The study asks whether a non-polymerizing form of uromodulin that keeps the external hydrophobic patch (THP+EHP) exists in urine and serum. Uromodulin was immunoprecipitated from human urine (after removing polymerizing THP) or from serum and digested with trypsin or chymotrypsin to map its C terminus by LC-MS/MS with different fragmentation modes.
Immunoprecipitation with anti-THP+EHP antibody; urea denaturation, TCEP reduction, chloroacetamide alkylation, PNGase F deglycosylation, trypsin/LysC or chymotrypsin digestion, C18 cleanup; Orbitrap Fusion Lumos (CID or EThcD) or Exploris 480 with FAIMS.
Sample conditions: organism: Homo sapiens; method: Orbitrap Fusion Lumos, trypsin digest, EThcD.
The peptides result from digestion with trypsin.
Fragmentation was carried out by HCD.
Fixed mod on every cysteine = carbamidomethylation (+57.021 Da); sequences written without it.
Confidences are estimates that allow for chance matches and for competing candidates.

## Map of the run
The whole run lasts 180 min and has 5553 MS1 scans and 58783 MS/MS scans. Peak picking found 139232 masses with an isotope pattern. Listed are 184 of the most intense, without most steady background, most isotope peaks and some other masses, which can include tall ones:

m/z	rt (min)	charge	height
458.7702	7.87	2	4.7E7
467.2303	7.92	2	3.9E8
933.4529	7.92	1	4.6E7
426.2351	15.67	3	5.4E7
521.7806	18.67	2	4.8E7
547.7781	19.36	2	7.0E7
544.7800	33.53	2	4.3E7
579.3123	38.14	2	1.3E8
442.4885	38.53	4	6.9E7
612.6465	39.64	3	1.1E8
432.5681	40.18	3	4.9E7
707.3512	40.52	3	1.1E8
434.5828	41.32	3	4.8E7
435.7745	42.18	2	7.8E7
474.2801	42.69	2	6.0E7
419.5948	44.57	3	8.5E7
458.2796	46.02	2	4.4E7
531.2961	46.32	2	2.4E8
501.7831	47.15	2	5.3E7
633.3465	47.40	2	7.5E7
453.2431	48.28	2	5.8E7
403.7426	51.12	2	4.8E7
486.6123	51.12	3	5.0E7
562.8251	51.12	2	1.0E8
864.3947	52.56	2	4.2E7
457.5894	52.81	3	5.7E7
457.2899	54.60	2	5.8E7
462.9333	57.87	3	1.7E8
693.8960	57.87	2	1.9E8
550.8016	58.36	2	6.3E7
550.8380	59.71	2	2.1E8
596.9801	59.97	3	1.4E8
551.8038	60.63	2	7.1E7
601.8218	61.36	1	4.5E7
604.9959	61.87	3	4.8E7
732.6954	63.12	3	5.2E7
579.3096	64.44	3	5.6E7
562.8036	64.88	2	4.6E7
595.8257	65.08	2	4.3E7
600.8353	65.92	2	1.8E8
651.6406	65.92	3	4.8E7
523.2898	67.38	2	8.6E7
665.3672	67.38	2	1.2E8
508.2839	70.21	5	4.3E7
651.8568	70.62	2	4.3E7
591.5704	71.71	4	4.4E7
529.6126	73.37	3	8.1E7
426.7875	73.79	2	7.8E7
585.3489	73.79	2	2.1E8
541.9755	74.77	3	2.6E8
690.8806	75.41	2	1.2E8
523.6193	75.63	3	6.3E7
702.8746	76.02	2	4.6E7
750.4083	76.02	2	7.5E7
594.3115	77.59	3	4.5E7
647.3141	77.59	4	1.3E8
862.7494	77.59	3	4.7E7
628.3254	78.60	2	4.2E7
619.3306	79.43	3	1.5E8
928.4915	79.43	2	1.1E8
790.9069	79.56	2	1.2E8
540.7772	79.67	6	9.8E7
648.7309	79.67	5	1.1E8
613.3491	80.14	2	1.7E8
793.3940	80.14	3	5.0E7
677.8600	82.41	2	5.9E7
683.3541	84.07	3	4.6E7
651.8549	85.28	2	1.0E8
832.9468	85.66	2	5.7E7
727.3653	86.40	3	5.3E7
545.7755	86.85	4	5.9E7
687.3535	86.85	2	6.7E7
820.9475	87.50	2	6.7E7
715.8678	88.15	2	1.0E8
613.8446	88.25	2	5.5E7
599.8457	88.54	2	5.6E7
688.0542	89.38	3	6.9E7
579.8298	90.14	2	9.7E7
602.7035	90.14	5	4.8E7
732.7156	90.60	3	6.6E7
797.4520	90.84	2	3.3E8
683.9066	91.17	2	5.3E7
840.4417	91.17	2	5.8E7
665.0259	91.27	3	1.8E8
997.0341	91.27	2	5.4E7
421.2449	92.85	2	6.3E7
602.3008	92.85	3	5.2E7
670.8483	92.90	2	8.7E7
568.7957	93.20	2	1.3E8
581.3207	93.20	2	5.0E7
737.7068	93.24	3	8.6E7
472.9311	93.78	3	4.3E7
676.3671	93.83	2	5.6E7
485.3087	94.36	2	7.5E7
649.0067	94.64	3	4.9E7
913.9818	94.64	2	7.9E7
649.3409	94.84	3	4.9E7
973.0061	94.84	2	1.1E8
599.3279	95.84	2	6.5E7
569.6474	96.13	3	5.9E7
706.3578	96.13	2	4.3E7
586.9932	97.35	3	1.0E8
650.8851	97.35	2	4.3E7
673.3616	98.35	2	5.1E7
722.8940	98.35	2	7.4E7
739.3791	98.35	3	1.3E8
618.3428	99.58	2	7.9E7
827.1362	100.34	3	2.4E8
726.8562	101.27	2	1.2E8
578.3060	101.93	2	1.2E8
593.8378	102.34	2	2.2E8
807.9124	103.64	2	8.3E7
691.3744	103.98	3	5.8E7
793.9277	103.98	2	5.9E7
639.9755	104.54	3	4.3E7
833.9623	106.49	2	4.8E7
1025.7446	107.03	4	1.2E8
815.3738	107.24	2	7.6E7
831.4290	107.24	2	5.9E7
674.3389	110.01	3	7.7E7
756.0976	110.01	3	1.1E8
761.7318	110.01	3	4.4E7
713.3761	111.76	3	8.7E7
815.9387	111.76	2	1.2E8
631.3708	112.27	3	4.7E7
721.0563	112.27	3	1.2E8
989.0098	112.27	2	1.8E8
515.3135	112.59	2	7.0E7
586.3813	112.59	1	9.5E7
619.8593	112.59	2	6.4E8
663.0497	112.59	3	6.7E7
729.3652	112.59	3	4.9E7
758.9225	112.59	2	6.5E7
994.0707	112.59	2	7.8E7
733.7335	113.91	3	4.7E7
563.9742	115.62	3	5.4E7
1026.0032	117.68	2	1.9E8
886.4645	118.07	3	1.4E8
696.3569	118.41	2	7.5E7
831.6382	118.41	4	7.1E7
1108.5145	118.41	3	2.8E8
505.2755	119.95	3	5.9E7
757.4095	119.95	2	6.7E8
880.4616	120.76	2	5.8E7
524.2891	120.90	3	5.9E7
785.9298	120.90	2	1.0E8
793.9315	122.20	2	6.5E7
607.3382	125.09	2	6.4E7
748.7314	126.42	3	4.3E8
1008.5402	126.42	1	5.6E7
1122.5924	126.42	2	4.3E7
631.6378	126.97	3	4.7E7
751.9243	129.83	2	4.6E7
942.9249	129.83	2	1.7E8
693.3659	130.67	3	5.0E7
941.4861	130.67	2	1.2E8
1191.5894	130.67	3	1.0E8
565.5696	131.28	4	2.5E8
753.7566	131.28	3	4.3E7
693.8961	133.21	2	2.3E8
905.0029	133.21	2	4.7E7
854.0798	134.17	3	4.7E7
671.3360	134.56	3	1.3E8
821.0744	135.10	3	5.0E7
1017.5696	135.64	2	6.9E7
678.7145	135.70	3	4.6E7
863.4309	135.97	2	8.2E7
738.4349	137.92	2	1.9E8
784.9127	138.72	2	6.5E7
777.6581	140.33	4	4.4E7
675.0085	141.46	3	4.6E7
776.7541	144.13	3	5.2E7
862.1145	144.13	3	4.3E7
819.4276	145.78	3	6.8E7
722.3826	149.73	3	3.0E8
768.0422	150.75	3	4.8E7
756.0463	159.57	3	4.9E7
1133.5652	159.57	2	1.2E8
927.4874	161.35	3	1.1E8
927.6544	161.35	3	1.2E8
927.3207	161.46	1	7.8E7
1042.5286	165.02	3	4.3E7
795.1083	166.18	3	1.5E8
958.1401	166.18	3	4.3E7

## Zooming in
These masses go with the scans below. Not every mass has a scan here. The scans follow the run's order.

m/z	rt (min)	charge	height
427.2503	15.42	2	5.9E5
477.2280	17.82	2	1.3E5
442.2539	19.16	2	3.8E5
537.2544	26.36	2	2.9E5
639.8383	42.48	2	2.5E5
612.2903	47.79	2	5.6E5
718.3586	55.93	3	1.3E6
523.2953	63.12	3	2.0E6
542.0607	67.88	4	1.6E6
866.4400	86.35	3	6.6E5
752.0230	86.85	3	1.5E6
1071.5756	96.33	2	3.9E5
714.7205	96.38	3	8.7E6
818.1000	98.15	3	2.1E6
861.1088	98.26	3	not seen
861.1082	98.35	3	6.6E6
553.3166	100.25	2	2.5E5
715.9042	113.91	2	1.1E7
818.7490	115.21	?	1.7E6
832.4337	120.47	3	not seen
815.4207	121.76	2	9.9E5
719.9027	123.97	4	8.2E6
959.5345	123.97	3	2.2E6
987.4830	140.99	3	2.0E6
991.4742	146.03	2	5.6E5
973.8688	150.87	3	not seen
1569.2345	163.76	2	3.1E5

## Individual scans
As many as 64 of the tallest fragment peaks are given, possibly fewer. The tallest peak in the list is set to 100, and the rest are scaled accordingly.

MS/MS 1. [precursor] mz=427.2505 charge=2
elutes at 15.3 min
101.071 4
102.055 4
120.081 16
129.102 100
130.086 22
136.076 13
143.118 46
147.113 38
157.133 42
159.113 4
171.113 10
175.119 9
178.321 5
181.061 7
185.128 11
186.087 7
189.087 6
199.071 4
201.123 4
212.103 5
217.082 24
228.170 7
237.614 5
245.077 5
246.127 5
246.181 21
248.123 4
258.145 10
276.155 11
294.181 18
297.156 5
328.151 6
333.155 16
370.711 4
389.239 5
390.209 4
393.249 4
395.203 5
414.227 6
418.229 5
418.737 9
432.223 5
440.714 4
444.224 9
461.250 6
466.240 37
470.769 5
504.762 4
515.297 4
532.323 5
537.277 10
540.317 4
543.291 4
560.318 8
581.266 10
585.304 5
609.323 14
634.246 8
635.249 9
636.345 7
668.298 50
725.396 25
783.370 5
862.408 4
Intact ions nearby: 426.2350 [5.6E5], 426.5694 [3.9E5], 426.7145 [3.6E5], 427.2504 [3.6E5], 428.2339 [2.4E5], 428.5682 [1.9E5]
ID: KGQFVFK
Conf.: 0.99
Could also be: -
Matched peaks:
ion	m/z
immonium Q	101.071
immonium F	120.081
y1-H2O	129.102
y1-NH3	130.086
y1	147.113
y2	294.181
b3-NH3	297.156
int(GQF)	333.155
y3	393.249
precursor-NH3++	418.737
int(GQFV)	432.223
b4-NH3	444.224
b4	461.250
a5	532.323
y4	540.317
b5-NH3	543.291
b5	560.318
y6	725.396

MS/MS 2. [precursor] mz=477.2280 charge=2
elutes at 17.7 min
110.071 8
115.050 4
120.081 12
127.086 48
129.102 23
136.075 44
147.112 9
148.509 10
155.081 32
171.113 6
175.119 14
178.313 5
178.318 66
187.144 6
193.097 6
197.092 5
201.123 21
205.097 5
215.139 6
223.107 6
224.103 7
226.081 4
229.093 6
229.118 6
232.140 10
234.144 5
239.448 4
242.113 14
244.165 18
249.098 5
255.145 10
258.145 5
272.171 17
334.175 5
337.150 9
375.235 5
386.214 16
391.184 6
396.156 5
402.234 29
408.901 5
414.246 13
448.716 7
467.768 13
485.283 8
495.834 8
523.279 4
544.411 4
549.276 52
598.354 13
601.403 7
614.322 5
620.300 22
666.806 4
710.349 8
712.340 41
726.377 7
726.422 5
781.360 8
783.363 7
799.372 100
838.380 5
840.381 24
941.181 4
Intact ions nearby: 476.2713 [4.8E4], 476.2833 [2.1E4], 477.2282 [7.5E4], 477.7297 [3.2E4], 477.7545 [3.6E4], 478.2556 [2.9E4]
ID: GPSYYNPR
Conf.: 0.99
Could also be: -
Matched peaks:
ion	m/z
a2	127.086
immonium Y	136.075
b2	155.081
y1	175.119
b3-H2O	224.103
b3	242.113
y2-NH3	255.145
y2	272.171
y3	386.214
y6-H2O++	391.184
y7++	448.716
y4	549.276
y5	712.340
y6-H2O	781.360
y6	799.372

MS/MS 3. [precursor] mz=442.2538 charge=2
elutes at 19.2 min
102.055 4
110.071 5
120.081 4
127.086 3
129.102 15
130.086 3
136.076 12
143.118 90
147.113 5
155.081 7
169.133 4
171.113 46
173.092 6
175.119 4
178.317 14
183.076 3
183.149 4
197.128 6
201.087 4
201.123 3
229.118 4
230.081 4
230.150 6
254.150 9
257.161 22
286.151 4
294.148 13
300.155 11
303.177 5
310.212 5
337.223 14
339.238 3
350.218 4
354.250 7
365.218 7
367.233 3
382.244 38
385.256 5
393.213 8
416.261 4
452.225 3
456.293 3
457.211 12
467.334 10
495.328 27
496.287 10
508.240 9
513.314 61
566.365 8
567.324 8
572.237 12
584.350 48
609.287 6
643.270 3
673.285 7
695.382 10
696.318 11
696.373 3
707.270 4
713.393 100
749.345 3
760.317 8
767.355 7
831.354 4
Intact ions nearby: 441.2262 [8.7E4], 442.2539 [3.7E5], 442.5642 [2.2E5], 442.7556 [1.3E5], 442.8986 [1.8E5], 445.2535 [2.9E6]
ID: AVEAPLRQ
Conf.: 0.99
Could also be: -
Matched peaks:
ion	m/z
immonium E	102.055
a2	143.118
b2	171.113
int(EA-CO)	173.092
int(EA-H2O)	183.076
int(EA)	201.087
int(VE-CO)	201.123
int(VE)	229.118
y4++	257.161
y2-NH3	286.151
b3	300.155
y2	303.177
y3	416.261
y4-NH3	496.287
y4	513.314
y5-NH3	567.324
y5	584.350
y6-H2O	695.382
y6-NH3	696.373
y6	713.393

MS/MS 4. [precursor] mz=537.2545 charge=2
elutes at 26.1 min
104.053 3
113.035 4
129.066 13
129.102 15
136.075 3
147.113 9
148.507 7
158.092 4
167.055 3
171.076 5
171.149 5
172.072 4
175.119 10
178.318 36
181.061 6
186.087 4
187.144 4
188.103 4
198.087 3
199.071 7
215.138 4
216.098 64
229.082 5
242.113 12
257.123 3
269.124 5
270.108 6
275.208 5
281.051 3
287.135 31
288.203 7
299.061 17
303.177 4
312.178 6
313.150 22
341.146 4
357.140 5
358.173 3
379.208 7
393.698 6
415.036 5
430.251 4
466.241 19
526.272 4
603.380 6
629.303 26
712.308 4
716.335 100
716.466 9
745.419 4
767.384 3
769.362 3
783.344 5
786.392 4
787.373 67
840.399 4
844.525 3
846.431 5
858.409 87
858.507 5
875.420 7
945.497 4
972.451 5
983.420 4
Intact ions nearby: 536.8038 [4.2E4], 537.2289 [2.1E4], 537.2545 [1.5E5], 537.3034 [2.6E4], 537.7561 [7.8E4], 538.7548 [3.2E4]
ID: TNAASYSGFR
Conf.: 0.99
Could also be: -
Matched peaks:
ion	m/z
immonium Y	136.075
y1-NH3	158.092
y1	175.119
int(NA)	186.087
a2	188.103
b2-H2O	198.087
b2-NH3	199.071
b2	216.098
int(NAA)	257.123
b3-H2O	269.124
b3-NH3	270.108
b3	287.135
b4-NH3	341.146
b4	358.173
y3	379.208
y4	466.241
y5	629.303
y6	716.335
y7-H2O	769.362
y7	787.373
y8-H2O	840.399
y8	858.409
y9	972.451

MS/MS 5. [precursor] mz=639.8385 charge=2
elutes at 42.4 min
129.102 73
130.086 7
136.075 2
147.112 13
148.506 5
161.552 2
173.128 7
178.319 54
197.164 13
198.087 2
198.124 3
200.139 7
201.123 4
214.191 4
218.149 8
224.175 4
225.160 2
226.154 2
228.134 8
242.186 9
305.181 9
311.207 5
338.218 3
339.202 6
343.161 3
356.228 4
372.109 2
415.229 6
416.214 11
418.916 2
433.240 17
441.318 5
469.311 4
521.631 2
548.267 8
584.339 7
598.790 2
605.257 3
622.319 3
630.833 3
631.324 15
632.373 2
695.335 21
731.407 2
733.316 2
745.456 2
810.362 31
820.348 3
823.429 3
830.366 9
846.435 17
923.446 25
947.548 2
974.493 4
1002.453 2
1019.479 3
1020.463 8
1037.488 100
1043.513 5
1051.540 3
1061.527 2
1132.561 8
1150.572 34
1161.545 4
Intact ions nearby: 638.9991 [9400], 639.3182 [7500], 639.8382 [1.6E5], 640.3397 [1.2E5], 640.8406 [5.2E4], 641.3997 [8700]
ID: KINLDFDQSAK
Conf.: 0.99
Could also be: -
Matched peaks:
ion	m/z
y1-H2O	129.102
y1-NH3	130.086
y1	147.112
y2-H2O	200.139
y2-NH3	201.123
a2	214.191
y2	218.149
b2-H2O	224.175
b2-NH3	225.160
int(IN)	228.134
b2	242.186
y3	305.181
b3-H2O	338.218
b3-NH3	339.202
int(NLD)	343.161
b3	356.228
y4-H2O	415.229
y4-NH3	416.214
y4	433.240
a4	441.318
b4	469.311
y5	548.267
b5	584.339
precursor-H2O++	630.833
precursor-NH3++	631.324
y6	695.335
b6	731.407
y7	810.362
b7	846.435
y8	923.446
b8	974.493
y9-H2O	1019.479
y9-NH3	1020.463
y9	1037.488
b9-H2O	1043.513
b9	1061.527
b10	1132.561
y10	1150.572

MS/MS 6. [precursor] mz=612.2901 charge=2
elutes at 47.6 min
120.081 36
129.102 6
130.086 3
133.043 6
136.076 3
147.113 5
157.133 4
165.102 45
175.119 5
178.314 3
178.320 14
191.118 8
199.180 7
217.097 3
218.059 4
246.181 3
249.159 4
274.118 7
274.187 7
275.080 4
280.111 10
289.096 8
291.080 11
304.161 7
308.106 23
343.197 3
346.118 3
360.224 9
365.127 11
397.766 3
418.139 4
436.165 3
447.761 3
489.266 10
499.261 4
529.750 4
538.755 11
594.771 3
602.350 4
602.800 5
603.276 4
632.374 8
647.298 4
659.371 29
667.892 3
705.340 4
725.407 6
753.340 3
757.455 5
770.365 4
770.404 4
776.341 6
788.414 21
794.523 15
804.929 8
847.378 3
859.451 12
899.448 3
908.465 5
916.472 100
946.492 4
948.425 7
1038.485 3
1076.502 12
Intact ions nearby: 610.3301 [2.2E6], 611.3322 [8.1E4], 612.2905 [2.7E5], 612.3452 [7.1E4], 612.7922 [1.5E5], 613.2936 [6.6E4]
ID: FCGAEGLENVK
Conf.: 0.99
Could also be: -
Matched peaks:
ion	m/z
immonium F	120.081
y1-H2O	129.102
y1-NH3	130.086
immonium C(cam)	133.043
y1	147.113
int(CG)	218.059
y2	246.181
a2	280.111
int(CGA)	289.096
b2	308.106
y3-NH3	343.197
y3	360.224
b3	365.127
int(CGAE)	418.139
b4	436.165
y4	489.266
y10-H2O++	529.750
y10++	538.755
y5	602.350
y6	659.371
y7-H2O	770.404
y7	788.414
y8	859.451
y9-NH3	899.448
y9	916.472
y10	1076.502

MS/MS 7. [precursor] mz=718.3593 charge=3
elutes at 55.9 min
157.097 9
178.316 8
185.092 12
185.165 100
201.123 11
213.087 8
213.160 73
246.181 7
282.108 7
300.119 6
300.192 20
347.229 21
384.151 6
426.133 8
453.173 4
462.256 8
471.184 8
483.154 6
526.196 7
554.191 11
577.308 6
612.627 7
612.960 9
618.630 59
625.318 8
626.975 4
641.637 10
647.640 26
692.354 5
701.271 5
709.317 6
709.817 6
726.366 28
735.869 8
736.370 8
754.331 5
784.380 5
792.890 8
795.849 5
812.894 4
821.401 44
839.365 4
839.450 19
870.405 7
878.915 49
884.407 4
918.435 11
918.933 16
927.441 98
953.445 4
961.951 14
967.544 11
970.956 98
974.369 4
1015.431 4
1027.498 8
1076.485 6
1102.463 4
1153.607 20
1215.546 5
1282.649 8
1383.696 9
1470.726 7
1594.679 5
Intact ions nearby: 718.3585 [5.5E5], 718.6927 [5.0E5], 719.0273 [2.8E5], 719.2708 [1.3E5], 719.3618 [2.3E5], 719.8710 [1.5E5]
ID: VLSPDGNSTEGEKITYDTVK
Conf.: 0.99
Could also be: -
Matched peaks:
ion	m/z
int(SP-CO)	157.097
int(SP)	185.092
a2	185.165
int(LS)	201.123
int(PD)	213.087
b2	213.160
y2	246.181
int(SPD-H2O)	282.108
int(SPD)	300.119
b3	300.192
y3	347.229
int(PDGN)	384.151
y4	462.256
int(PDGNS)	471.184
y10++	577.308
y17+++	618.630
y5	625.318
y18+++	647.640
y12++	692.354
y6	726.366
y13++	735.869
y13++ 13C	736.370
y14-NH3++	784.380
y14++	792.890
y15-NH3++	812.894
y15++	821.401
y7	839.450
y16-NH3++	870.405
y16++	878.915
y17-H2O++	918.435
y17-NH3++	918.933
y17++	927.441
y18-H2O++	961.951
y8	967.544
y18++	970.956
y19++	1027.498
y10	1153.607
y11	1282.649
y12	1383.696
y13	1470.726

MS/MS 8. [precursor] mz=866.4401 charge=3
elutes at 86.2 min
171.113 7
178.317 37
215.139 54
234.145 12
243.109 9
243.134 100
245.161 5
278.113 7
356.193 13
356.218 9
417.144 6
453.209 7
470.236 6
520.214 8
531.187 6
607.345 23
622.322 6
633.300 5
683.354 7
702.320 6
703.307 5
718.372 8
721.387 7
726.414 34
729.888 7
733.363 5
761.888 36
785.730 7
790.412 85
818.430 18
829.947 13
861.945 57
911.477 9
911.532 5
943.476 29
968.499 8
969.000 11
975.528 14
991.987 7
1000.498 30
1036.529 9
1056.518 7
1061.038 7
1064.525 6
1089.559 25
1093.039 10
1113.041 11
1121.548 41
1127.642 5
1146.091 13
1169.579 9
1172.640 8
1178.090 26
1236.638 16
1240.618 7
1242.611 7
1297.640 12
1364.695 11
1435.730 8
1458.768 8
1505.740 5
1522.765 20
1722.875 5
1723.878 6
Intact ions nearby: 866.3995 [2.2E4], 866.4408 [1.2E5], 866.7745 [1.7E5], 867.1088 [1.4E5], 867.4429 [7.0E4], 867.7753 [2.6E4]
ID: IELGGQNYSISAQFNGKPASGM(+15.99)AIK
Conf.: 0.99
Could also be: -
Matched peaks:
ion	m/z
int(LG)	171.113
a2	215.139
int(QN)	243.109
b2	243.134
int(NY)	278.113
int(LGGQ)	356.193
b3	356.218
y6	622.322
y14++	718.372
y8-CH4SO	726.414
y15-CH4SO++	729.888
y15++	761.888
y23+++	785.730
y8	790.412
y16++	818.430
y17-CH4SO++	829.947
y17++	861.945
y18-CH4SO++	911.477
y10-CH4SO	911.532
y18++	943.476
y19-CH4SO++	968.499
y19-CH4SO++ 13C	969.000
y10	975.528
y19-NH3++	991.987
y19++	1000.498
y21-CH4SO++	1061.038
y20++	1064.525
y21++	1093.039
y22-NH3++	1113.041
y22++	1121.548
y23-CH4SO++	1146.091
y12-CH4SO	1172.640
y23++	1178.090
y12	1236.638
y24++	1242.611
y13	1364.695
y14	1435.730
y15-CH4SO	1458.768
y15-NH3	1505.740
y15	1522.765
y17	1722.875
y17 13C	1723.878

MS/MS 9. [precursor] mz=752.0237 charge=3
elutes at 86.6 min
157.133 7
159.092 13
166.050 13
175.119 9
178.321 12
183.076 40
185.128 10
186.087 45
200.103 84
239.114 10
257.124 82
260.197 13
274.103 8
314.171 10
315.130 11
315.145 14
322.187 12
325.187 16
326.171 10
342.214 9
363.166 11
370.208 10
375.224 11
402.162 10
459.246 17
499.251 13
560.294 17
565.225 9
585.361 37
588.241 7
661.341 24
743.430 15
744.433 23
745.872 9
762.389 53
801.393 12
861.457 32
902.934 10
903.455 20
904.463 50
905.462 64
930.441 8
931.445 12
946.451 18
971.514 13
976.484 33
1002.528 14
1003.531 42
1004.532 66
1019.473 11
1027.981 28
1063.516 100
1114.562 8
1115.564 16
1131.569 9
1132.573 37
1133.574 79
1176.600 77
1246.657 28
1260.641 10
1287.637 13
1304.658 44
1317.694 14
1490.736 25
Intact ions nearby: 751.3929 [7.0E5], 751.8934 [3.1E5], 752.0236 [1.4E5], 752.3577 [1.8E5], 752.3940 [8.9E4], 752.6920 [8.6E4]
ID: AQYSGEQWQLSDVTTTHFR
Conf.: 0.99
Could also be: -
Matched peaks:
ion	m/z
immonium W	159.092
y1	175.119
b2-NH3	183.076
b2	200.103
int(TH)	239.114
int(SGE)	274.103
int(GEQ)	315.130
int(QW)	315.145
y2	322.187
b3	363.166
int(SGEQ)	402.162
y3	459.246
y4	560.294
y5	661.341
y12++	745.872
y6	762.389
y13-NH3++	801.393
y7	861.457
y15++	902.934
y16++	946.451
y8	976.484
y17-NH3++	1019.473
y17++	1027.981
y9	1063.516
y10	1176.600
y11-NH3	1287.637
y11	1304.658
y12	1490.736
Likely also present: ANALEVCGTPIDLK (2+, m/z 750.89): b2 186.087, b3 257.124, y2 260.197, b4 370.208, y3 375.224, b5 499.251, y5 585.361, y7 743.430, y8 903.455, y9 1002.528, y10 1131.569

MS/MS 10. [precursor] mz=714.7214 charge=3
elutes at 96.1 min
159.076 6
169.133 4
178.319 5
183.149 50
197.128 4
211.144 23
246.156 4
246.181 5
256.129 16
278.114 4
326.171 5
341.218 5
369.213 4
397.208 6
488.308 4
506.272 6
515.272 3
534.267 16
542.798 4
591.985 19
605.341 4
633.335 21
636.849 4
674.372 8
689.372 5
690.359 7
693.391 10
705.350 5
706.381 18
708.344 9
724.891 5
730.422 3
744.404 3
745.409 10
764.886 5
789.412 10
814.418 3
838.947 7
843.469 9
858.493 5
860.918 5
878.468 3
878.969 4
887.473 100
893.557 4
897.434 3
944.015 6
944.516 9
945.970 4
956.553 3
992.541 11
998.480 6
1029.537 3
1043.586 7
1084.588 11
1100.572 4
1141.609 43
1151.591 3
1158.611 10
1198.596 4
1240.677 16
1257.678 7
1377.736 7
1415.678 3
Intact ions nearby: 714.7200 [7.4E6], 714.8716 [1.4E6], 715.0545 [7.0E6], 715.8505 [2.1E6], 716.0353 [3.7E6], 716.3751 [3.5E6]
ID: SAPLPVEAHVGPELAGEELVK
Conf.: 0.99
Could also be: -
Matched peaks:
ion	m/z
b2	159.076
int(PV-CO)	169.133
int(PL-CO)	183.149
int(PV)	197.128
int(PL)	211.144
y2	246.181
b3	256.129
int(PVE)	326.171
a4	341.218
b4	369.213
int(PVEA)	397.208
y4	488.308
int(PVEAH)	534.267
y10++	542.798
int(PVEAHV)	633.335
y6	674.372
y13++	689.372
y14++	724.891
y7	745.409
y15++	789.412
y16++	838.947
y8	858.493
y17-H2O++	878.468
y17-H2O++ 13C	878.969
y17++	887.473
y18++	944.015
y18++ 13C	944.516
y19++	992.541
y10	1084.588
y11	1141.609
y12	1240.677
y13	1377.736

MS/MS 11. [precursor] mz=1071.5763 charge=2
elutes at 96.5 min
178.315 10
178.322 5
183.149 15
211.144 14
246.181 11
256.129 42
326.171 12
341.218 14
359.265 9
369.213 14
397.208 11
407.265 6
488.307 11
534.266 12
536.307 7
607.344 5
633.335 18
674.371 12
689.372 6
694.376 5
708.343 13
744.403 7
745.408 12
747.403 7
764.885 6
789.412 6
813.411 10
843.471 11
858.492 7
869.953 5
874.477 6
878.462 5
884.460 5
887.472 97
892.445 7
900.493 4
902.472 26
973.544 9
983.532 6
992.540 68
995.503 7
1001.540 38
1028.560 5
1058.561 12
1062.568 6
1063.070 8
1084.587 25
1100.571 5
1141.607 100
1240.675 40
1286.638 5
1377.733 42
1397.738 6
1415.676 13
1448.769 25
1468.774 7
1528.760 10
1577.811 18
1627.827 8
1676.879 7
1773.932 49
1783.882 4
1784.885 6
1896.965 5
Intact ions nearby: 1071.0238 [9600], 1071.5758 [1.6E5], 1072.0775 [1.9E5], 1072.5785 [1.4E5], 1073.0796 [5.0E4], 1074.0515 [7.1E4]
The same neutral mass as scan 10, at another charge and at about the same time. The peaks in common include that scan's y10, y11, y12, y13, y13++, y15++, y17++ and y19++.
ID: SAPLPVEAHVGPELAGEELVK
Conf.: 0.99
Could also be: -
Matched peaks:
ion	m/z
int(PL-CO)	183.149
int(PL)	211.144
y2	246.181
b3	256.129
int(PVE)	326.171
a4	341.218
y3	359.265
b4	369.213
int(PVEA)	397.208
int(PLPV)	407.265
y4	488.307
int(PVEAH)	534.266
int(PLPVE)	536.307
int(PLPVEA)	607.344
int(PVEAHV)	633.335
y6	674.371
y13++	689.372
b7	694.376
y7	745.408
b8-H2O	747.403
y15++	789.412
y8	858.492
a9	874.477
y17-H2O++	878.462
b9-H2O	884.460
y17++	887.472
b18++	892.445
b9	902.472
a10	973.544
b10-H2O	983.532
y19++	992.540
b10	1001.540
b11	1058.561
precursor-H2O++	1062.568
precursor-NH3++	1063.070
y10	1084.587
y11	1141.607
y12	1240.675
y13	1377.733
b14	1397.738
y14	1448.769
b15	1468.774
y15	1577.811
y16	1676.879
y17	1773.932
b18	1783.882
b18 13C	1784.885
b19	1896.965

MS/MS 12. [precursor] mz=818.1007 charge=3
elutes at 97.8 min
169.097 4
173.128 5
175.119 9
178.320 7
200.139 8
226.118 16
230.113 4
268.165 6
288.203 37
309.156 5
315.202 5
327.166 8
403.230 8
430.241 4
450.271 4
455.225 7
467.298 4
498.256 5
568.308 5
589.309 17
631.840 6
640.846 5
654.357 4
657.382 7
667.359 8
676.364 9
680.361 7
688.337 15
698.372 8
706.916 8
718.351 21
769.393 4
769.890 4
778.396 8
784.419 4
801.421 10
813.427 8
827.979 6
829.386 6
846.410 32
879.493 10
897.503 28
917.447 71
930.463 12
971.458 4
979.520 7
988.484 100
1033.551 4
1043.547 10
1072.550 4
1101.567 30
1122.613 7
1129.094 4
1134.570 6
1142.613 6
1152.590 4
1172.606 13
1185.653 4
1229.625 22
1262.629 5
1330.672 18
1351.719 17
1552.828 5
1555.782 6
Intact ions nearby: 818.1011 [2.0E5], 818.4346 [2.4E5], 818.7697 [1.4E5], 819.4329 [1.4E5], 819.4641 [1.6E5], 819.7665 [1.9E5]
ID: AKPAVTESLPQTGAIAAQEWDIR
Conf.: 0.99
Could also be: -
Matched peaks:
ion	m/z
int(PA)	169.097
y1	175.119
b2	200.139
int(PQ)	226.118
int(QT)	230.113
int(PAV)	268.165
y2	288.203
int(PQT-H2O)	309.156
int(PQT)	327.166
y3	403.230
b5-NH3	450.271
int(PQTGA)	455.225
b5	467.298
int(PAVTE)	498.256
int(PQTGAI)	568.308
y4	589.309
b13-H2O++	631.840
b13++	640.846
b14-H2O++	667.359
b14++	676.364
b7-NH3	680.361
y5	718.351
y14-H2O++	769.393
y14-NH3++	769.890
y14++	778.396
b8	784.419
y6-NH3	829.386
y6	846.410
b9-H2O	879.493
b9	897.503
y7	917.447
y8-NH3	971.458
y8	988.484
y9	1101.567
b11	1122.613
y10	1172.606
y11	1229.625
y12	1330.672
b14	1351.719
y14	1555.782

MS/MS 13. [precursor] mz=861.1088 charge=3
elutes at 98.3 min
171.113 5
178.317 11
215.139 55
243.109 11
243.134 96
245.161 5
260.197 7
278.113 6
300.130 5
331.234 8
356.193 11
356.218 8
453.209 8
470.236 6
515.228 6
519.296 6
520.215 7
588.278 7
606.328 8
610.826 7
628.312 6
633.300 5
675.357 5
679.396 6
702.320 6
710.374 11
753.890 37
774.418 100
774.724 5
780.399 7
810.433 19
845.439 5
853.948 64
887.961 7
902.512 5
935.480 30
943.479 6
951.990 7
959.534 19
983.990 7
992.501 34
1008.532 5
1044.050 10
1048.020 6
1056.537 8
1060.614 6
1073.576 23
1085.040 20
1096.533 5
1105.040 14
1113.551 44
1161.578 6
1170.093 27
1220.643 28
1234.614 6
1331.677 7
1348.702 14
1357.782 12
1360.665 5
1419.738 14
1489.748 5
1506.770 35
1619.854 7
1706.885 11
Against scan 8, this peptide measures about 15.99 Da lighter. Shared peaks include scan 8's b2 and b3. Moved by the same mass: scan 8's y6 to 606.328, y8 to 774.418, y10 to 959.534, y12 to 1220.643, y13 to 1348.702.
ID: IELGGQNYSISAQFNGKPASGMAIK
Conf.: 0.99
Could also be: -
Matched peaks:
ion	m/z
int(LG)	171.113
a2	215.139
int(QN)	243.109
b2	243.134
y2	260.197
int(NY)	278.113
int(GQN)	300.130
y3	331.234
int(LGGQ)	356.193
b3	356.218
int(PASGMA)	515.228
y5	519.296
y6	606.328
y12++	610.826
y14++	710.374
y15++	753.890
y8	774.418
y23+++	780.399
y16++	810.433
y17-NH3++	845.439
y17++	853.948
y9	902.512
y18++	935.480
y10	959.534
y19-NH3++	983.990
y19++	992.501
y20-NH3++	1048.020
y20++	1056.537
y11	1073.576
y21++	1085.040
y22-NH3++	1105.040
y22++	1113.551
y23++	1170.093
y12	1220.643
y24++	1234.614
y13-NH3	1331.677
y13	1348.702
y14	1419.738
y15-NH3	1489.748
y15	1506.770
y16	1619.854
y17	1706.885

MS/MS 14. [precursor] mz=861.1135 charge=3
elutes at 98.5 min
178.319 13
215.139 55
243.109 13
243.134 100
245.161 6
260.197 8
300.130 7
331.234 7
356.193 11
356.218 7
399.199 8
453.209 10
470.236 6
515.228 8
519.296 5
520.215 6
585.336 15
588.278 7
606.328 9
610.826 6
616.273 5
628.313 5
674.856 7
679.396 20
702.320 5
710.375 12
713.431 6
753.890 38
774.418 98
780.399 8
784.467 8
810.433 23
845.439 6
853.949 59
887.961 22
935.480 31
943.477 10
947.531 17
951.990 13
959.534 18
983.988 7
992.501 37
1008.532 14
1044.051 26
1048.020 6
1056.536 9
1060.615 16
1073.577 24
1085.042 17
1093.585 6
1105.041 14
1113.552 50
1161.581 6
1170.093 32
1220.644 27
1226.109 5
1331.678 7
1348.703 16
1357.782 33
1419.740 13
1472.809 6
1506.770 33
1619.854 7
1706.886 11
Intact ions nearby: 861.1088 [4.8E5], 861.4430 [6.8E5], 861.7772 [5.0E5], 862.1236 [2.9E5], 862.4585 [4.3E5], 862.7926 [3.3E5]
The same precursor as scan 13 and at about the same time. Recurring here: scan 13's y17++, y18++, y19++, y20++, y21++, y22++, y23++ and y23+++.
ID: IELGGQNYSISAQFNGKPASGMAIK
Conf.: 0.90
Could also be: -
Matched peaks:
ion	m/z
a2	215.139
int(QN)	243.109
b2	243.134
y2	260.197
int(GQN)	300.130
y3	331.234
int(LGGQ)	356.193
b3	356.218
int(PASGMA)	515.228
y5	519.296
y6	606.328
y12++	610.826
y13++	674.856
y14++	710.375
y15++	753.890
y8	774.418
y23+++	780.399
y16++	810.433
y17-NH3++	845.439
y17++	853.949
y18++	935.480
y10	959.534
y19-NH3++	983.988
y19++	992.501
y20-NH3++	1048.020
y20++	1056.536
y11	1073.577
y21++	1085.042
y22-NH3++	1105.041
y22++	1113.552
y23++	1170.093
y12	1220.644
y24-NH3++	1226.109
y13-NH3	1331.678
y13	1348.703
y14	1419.740
y15	1506.770
y16	1619.854
y17	1706.886

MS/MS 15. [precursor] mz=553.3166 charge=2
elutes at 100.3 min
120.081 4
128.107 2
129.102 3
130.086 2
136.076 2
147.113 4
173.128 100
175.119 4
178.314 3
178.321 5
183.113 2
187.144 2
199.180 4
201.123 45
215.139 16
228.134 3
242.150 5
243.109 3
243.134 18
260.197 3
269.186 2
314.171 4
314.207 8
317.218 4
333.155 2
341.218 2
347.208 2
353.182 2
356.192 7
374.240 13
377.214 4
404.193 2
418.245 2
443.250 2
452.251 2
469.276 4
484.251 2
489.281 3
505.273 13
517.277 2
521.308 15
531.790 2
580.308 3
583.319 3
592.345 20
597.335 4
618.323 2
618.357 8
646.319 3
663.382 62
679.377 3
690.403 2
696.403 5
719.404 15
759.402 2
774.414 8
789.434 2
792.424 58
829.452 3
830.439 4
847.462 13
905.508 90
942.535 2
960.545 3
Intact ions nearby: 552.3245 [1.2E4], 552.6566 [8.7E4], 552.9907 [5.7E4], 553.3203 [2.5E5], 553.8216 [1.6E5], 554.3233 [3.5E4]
ID: SILEAAFGGIK
Conf.: 0.99
Could also be: -
Matched peaks:
ion	m/z
immonium F	120.081
y1-H2O	129.102
y1-NH3	130.086
y1	147.113
a2	173.128
b2-H2O	183.113
b2	201.123
int(LE-CO)	215.139
int(GGI)	228.134
int(LE)	243.134
y2	260.197
int(LEA)	314.171
b3	314.207
y3	317.218
int(AFGG)	333.155
y4	374.240
b4	443.250
y5	521.308
y6	592.345
y7	663.382
y8-H2O	774.414
y8	792.424
y9	905.508

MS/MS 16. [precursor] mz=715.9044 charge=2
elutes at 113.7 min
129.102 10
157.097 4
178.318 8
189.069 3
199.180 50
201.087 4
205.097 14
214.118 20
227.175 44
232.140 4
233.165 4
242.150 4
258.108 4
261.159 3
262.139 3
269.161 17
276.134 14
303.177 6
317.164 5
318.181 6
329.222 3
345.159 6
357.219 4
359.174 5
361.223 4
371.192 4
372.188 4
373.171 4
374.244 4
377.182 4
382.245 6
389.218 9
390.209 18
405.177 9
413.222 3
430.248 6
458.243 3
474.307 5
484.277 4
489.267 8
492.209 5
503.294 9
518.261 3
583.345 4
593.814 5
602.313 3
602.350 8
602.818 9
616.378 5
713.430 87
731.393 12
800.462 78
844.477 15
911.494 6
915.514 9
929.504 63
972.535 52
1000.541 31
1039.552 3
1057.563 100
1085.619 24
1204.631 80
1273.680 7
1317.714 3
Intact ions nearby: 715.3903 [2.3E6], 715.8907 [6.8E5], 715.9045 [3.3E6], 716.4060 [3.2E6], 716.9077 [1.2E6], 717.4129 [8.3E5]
ID: LLFGAESPLLSAGR
Conf.: 0.99
Could also be: -
Matched peaks:
ion	m/z
a2	199.180
int(AE)	201.087
int(FG)	205.097
b2	227.175
y2	232.140
int(LF-CO)	233.165
int(GAE)	258.108
int(LF)	261.159
int(FGA)	276.134
y3	303.177
int(LFG)	318.181
y7++	357.219
b3	374.244
int(LFGA)	389.218
y4	390.209
int(FGAE)	405.177
y5	503.294
y12-H2O++	593.814
y12++	602.818
y6	616.378
y7	713.430
y8	800.462
y9-H2O	911.494
y9	929.504
y10	1000.541
y11-H2O	1039.552
y11	1057.563
y12	1204.631
y13	1317.714
Likely also present: GVGMLGAIELVQDK (2+, m/z 715.39): b2 157.097, b3 214.118, y2 262.139, b4 345.159, b5 458.243, y4 489.267, y5 602.350, y6 731.393, y7 844.477, y8 915.514, y9 972.535, y10 1085.619, y12 1273.680

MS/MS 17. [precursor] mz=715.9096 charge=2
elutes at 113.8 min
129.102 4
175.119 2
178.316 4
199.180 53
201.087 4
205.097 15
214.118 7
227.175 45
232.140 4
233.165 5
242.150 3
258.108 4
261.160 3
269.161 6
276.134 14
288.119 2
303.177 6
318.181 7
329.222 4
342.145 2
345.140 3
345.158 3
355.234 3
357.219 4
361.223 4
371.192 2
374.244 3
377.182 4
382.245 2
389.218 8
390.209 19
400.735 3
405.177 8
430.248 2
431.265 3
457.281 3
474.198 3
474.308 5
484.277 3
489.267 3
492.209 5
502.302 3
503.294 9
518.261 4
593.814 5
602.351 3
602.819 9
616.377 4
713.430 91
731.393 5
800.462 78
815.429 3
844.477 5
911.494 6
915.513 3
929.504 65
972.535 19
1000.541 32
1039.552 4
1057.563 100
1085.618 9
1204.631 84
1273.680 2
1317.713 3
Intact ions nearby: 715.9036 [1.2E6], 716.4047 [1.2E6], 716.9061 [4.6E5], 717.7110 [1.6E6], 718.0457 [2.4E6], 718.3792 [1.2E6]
The same precursor as scan 16 and at about the same time. The peaks in common include that scan's y7++, y8, y9, y10, y11, y12, y12++ and y13.
ID: LLFGAESPLLSAGR
Conf.: 0.90
Could also be: -
Matched peaks:
ion	m/z
y1	175.119
a2	199.180
int(AE)	201.087
int(FG)	205.097
b2	227.175
y2	232.140
int(LF-CO)	233.165
int(GAE)	258.108
int(LF)	261.160
int(FGA)	276.134
int(AES)	288.119
y3	303.177
int(LFG)	318.181
int(GAES)	345.140
y7++	357.219
b3	374.244
int(LFGA)	389.218
y4	390.209
y8++	400.735
int(FGAE)	405.177
b4	431.265
a5	474.308
b5	502.302
y5	503.294
y12-H2O++	593.814
y12++	602.819
y6	616.377
y7	713.430
y8	800.462
b8	815.429
y9-H2O	911.494
y9	929.504
y10	1000.541
y11-H2O	1039.552
y11	1057.563
y12	1204.631
y13	1317.713

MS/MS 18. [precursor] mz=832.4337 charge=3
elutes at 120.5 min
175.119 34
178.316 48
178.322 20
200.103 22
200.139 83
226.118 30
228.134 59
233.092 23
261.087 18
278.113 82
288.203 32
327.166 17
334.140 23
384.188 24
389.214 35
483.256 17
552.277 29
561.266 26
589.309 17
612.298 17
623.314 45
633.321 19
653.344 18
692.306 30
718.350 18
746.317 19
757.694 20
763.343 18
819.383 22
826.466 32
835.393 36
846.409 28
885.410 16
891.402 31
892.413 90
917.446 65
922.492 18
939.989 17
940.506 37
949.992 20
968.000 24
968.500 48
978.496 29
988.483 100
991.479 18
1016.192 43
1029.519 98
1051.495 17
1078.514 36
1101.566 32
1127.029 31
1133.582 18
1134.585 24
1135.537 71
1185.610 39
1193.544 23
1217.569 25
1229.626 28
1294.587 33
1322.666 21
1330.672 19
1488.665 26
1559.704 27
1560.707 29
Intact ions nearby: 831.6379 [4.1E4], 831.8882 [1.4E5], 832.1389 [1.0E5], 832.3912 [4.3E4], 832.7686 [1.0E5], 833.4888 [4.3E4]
ID: (+43.01)-AKPAVTESLPQTGAIAAQEWDIR
Conf.: 0.35
Could also be: something unlisted, 0.65
Matched peaks:
ion	m/z
y1	175.119
b2-NH3	226.118
y2	288.203
int(PQT)	327.166
int(PQTG)	384.188
y4	589.309
b13-H2O++	653.344
y5	718.350
y6	846.409
y7	917.446
b9-H2O	922.492
b9	940.506
y8	988.483
y9	1101.566
y11	1229.626
y12	1330.672

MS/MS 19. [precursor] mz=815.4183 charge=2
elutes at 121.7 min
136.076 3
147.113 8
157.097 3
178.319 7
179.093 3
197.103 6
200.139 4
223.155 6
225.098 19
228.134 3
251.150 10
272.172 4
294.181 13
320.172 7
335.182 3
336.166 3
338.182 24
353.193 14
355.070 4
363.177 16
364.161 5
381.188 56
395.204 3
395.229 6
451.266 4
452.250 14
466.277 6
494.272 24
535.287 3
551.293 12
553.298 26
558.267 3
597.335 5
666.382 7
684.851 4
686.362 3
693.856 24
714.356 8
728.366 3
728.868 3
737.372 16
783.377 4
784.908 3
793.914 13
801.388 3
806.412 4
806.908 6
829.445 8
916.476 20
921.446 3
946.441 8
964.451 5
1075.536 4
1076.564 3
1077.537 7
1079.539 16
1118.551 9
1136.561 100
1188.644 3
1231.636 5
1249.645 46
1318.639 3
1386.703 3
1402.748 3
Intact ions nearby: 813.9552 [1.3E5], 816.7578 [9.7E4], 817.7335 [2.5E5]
ID: unknown

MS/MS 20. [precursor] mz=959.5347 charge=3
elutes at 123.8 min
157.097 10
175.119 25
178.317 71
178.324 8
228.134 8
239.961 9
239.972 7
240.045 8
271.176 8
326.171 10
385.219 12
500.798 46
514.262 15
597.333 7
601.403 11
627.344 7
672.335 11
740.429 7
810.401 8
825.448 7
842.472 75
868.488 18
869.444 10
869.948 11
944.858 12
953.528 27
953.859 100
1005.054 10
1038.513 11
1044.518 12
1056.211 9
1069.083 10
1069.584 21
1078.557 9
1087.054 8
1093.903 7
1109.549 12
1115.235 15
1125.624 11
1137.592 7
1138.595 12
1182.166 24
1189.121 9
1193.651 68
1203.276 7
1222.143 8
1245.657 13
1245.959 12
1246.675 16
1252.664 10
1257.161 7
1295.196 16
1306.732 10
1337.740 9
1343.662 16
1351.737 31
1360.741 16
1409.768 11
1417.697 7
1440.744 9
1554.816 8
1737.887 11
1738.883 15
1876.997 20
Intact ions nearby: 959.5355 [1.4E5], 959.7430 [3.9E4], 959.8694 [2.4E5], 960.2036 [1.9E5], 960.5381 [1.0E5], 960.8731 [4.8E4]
ID: RVEELIGAPIDIISTGPDRNETIVLR
Conf.: 0.99
Could also be: -
Matched peaks:
ion	m/z
y1	175.119
y2-NH3	271.176
int(PID)	326.171
b3	385.219
y8++	500.798
b4	514.262
b11++	597.333
y5	601.403
b5	627.344
b6	740.429
y15++	842.472
b8	868.488
precursor-H2O+++	953.528
precursor-NH3+++	953.859
y18++	1005.054
y20++	1069.083
y20++ 13C	1069.584
y21++	1125.624
b21++	1138.595
y22++	1182.166
b22++	1189.121
b11	1193.651
b23++	1245.657
y11-NH3	1252.664
b24++	1295.196
b12	1306.732
b25++	1351.737
y25++	1360.741
y13-NH3	1440.744
b18	1876.997

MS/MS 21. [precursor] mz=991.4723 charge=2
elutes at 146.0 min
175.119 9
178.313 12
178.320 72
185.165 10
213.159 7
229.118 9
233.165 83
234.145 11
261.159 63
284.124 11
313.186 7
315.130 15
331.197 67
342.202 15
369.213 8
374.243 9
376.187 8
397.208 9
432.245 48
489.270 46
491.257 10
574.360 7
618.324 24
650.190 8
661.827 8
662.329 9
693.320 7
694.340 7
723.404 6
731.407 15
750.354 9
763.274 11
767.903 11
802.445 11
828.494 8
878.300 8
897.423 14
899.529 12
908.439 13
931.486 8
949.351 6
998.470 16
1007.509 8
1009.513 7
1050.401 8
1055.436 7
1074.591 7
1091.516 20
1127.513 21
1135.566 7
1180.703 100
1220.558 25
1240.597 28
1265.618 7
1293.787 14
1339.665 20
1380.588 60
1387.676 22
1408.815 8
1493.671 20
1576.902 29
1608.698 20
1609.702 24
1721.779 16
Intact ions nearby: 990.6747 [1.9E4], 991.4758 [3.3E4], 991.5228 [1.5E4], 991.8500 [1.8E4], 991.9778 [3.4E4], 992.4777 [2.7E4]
ID: FILDICECEALWTPSK
Conf.: 0.99
Could also be: -
Matched peaks:
ion	m/z
int(LD)	229.118
a2	233.165
y2	234.145
b2	261.159
y3-H2O	313.186
y3	331.197
int(ILD)	342.202
b3	374.243
y4	432.245
b4	489.270
y5	618.324
y6	731.407
y7	802.445
y8	931.486
y9	1091.516
y10	1220.558
y11	1380.588
y12	1493.671
y13	1608.698
y13 13C	1609.702
y14	1721.779
Likely also present: SGCTPADLPALATAISALPR (2+, m/z 991.52): y1 175.119, y8 828.494, y9 899.529, y12 1180.703, y13 1293.787, y14 1408.815, y16 1576.902

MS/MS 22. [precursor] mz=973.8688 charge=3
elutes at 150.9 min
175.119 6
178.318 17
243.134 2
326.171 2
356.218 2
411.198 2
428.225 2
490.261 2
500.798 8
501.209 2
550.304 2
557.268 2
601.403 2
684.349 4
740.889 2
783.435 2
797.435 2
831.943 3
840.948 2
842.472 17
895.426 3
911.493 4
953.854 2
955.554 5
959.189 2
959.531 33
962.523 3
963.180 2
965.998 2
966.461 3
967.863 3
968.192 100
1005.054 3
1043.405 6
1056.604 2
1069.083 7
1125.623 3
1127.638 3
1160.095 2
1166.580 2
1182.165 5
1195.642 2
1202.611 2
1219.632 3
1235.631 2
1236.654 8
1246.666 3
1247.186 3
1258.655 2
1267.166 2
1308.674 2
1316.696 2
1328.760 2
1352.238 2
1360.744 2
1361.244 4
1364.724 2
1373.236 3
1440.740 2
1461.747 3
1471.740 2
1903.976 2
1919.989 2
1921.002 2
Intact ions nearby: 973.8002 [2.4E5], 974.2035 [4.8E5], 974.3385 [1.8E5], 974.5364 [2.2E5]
ID: (+43.01)-RVEELIGAPIDIISTGPDRNETIVLR
Conf.: 0.35
Could also be: something unlisted, 0.65
Matched peaks:
ion	m/z
y1	175.119
int(EL)	243.134
int(PID)	326.171
int(ELI)	356.218
b3-NH3	411.198
b3	428.225
y8++	500.798
b4	557.268
y5	601.403
b6	783.435
y15++	842.472
b8	911.493
precursor-H2O+++	967.863
precursor-NH3+++	968.192
y18++	1005.054
y20++	1069.083
y21++	1125.623
b21++	1160.095
y22++	1182.165
y10-NH3	1195.642
b11-NH3	1219.632
b11	1236.654
b23-NH3++	1258.655
b23++	1267.166
b24++	1316.696
y25-NH3++	1352.238
y25++	1360.744
y25++ 13C	1361.244
b25-NH3++	1364.724
b25++	1373.236
y13-NH3	1440.740
b18	1919.989
b18 13C	1921.002

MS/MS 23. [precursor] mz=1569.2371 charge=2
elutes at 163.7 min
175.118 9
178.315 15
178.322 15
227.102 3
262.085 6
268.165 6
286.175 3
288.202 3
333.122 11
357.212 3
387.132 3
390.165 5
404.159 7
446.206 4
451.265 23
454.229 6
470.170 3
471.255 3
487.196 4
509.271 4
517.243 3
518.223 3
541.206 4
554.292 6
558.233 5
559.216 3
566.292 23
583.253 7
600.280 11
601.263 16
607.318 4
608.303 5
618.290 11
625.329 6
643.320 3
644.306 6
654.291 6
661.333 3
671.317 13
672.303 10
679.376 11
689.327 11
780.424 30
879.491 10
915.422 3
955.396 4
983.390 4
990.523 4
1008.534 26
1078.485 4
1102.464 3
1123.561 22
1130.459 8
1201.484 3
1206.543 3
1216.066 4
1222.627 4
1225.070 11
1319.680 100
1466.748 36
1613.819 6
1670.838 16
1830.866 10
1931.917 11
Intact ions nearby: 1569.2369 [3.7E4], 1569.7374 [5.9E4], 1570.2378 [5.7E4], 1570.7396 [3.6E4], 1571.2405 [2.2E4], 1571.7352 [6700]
ID: no confident match

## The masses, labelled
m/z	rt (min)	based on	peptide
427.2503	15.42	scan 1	KGQFVFK
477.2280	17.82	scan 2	GPSYYNPR
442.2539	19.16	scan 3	AVEAPLRQ
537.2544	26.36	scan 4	TNAASYSGFR
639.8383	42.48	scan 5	KINLDFDQSAK
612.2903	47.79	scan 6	FCGAEGLENVK
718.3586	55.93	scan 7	VLSPDGNSTEGEKITYDTVK
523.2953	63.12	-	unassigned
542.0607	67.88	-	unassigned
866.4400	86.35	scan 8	IELGGQNYSISAQFNGKPASGM(+15.99)AIK
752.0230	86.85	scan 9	AQYSGEQWQLSDVTTTHFR
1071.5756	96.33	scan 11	SAPLPVEAHVGPELAGEELVK
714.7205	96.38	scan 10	SAPLPVEAHVGPELAGEELVK
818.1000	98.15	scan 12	AKPAVTESLPQTGAIAAQEWDIR
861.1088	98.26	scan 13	IELGGQNYSISAQFNGKPASGMAIK
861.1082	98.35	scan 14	IELGGQNYSISAQFNGKPASGMAIK
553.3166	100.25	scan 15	SILEAAFGGIK
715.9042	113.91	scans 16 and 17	LLFGAESPLLSAGR
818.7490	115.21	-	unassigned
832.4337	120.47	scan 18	(+43.01)-AKPAVTESLPQTGAIAAQEWDIR (only a guess)
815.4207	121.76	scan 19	unassigned
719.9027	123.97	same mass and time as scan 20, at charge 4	RVEELIGAPIDIISTGPDRNETIVLR
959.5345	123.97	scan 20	RVEELIGAPIDIISTGPDRNETIVLR
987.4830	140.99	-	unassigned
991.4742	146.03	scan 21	FILDICECEALWTPSK
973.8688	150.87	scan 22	(+43.01)-RVEELIGAPIDIISTGPDRNETIVLR (only a guess)
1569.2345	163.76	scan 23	unassigned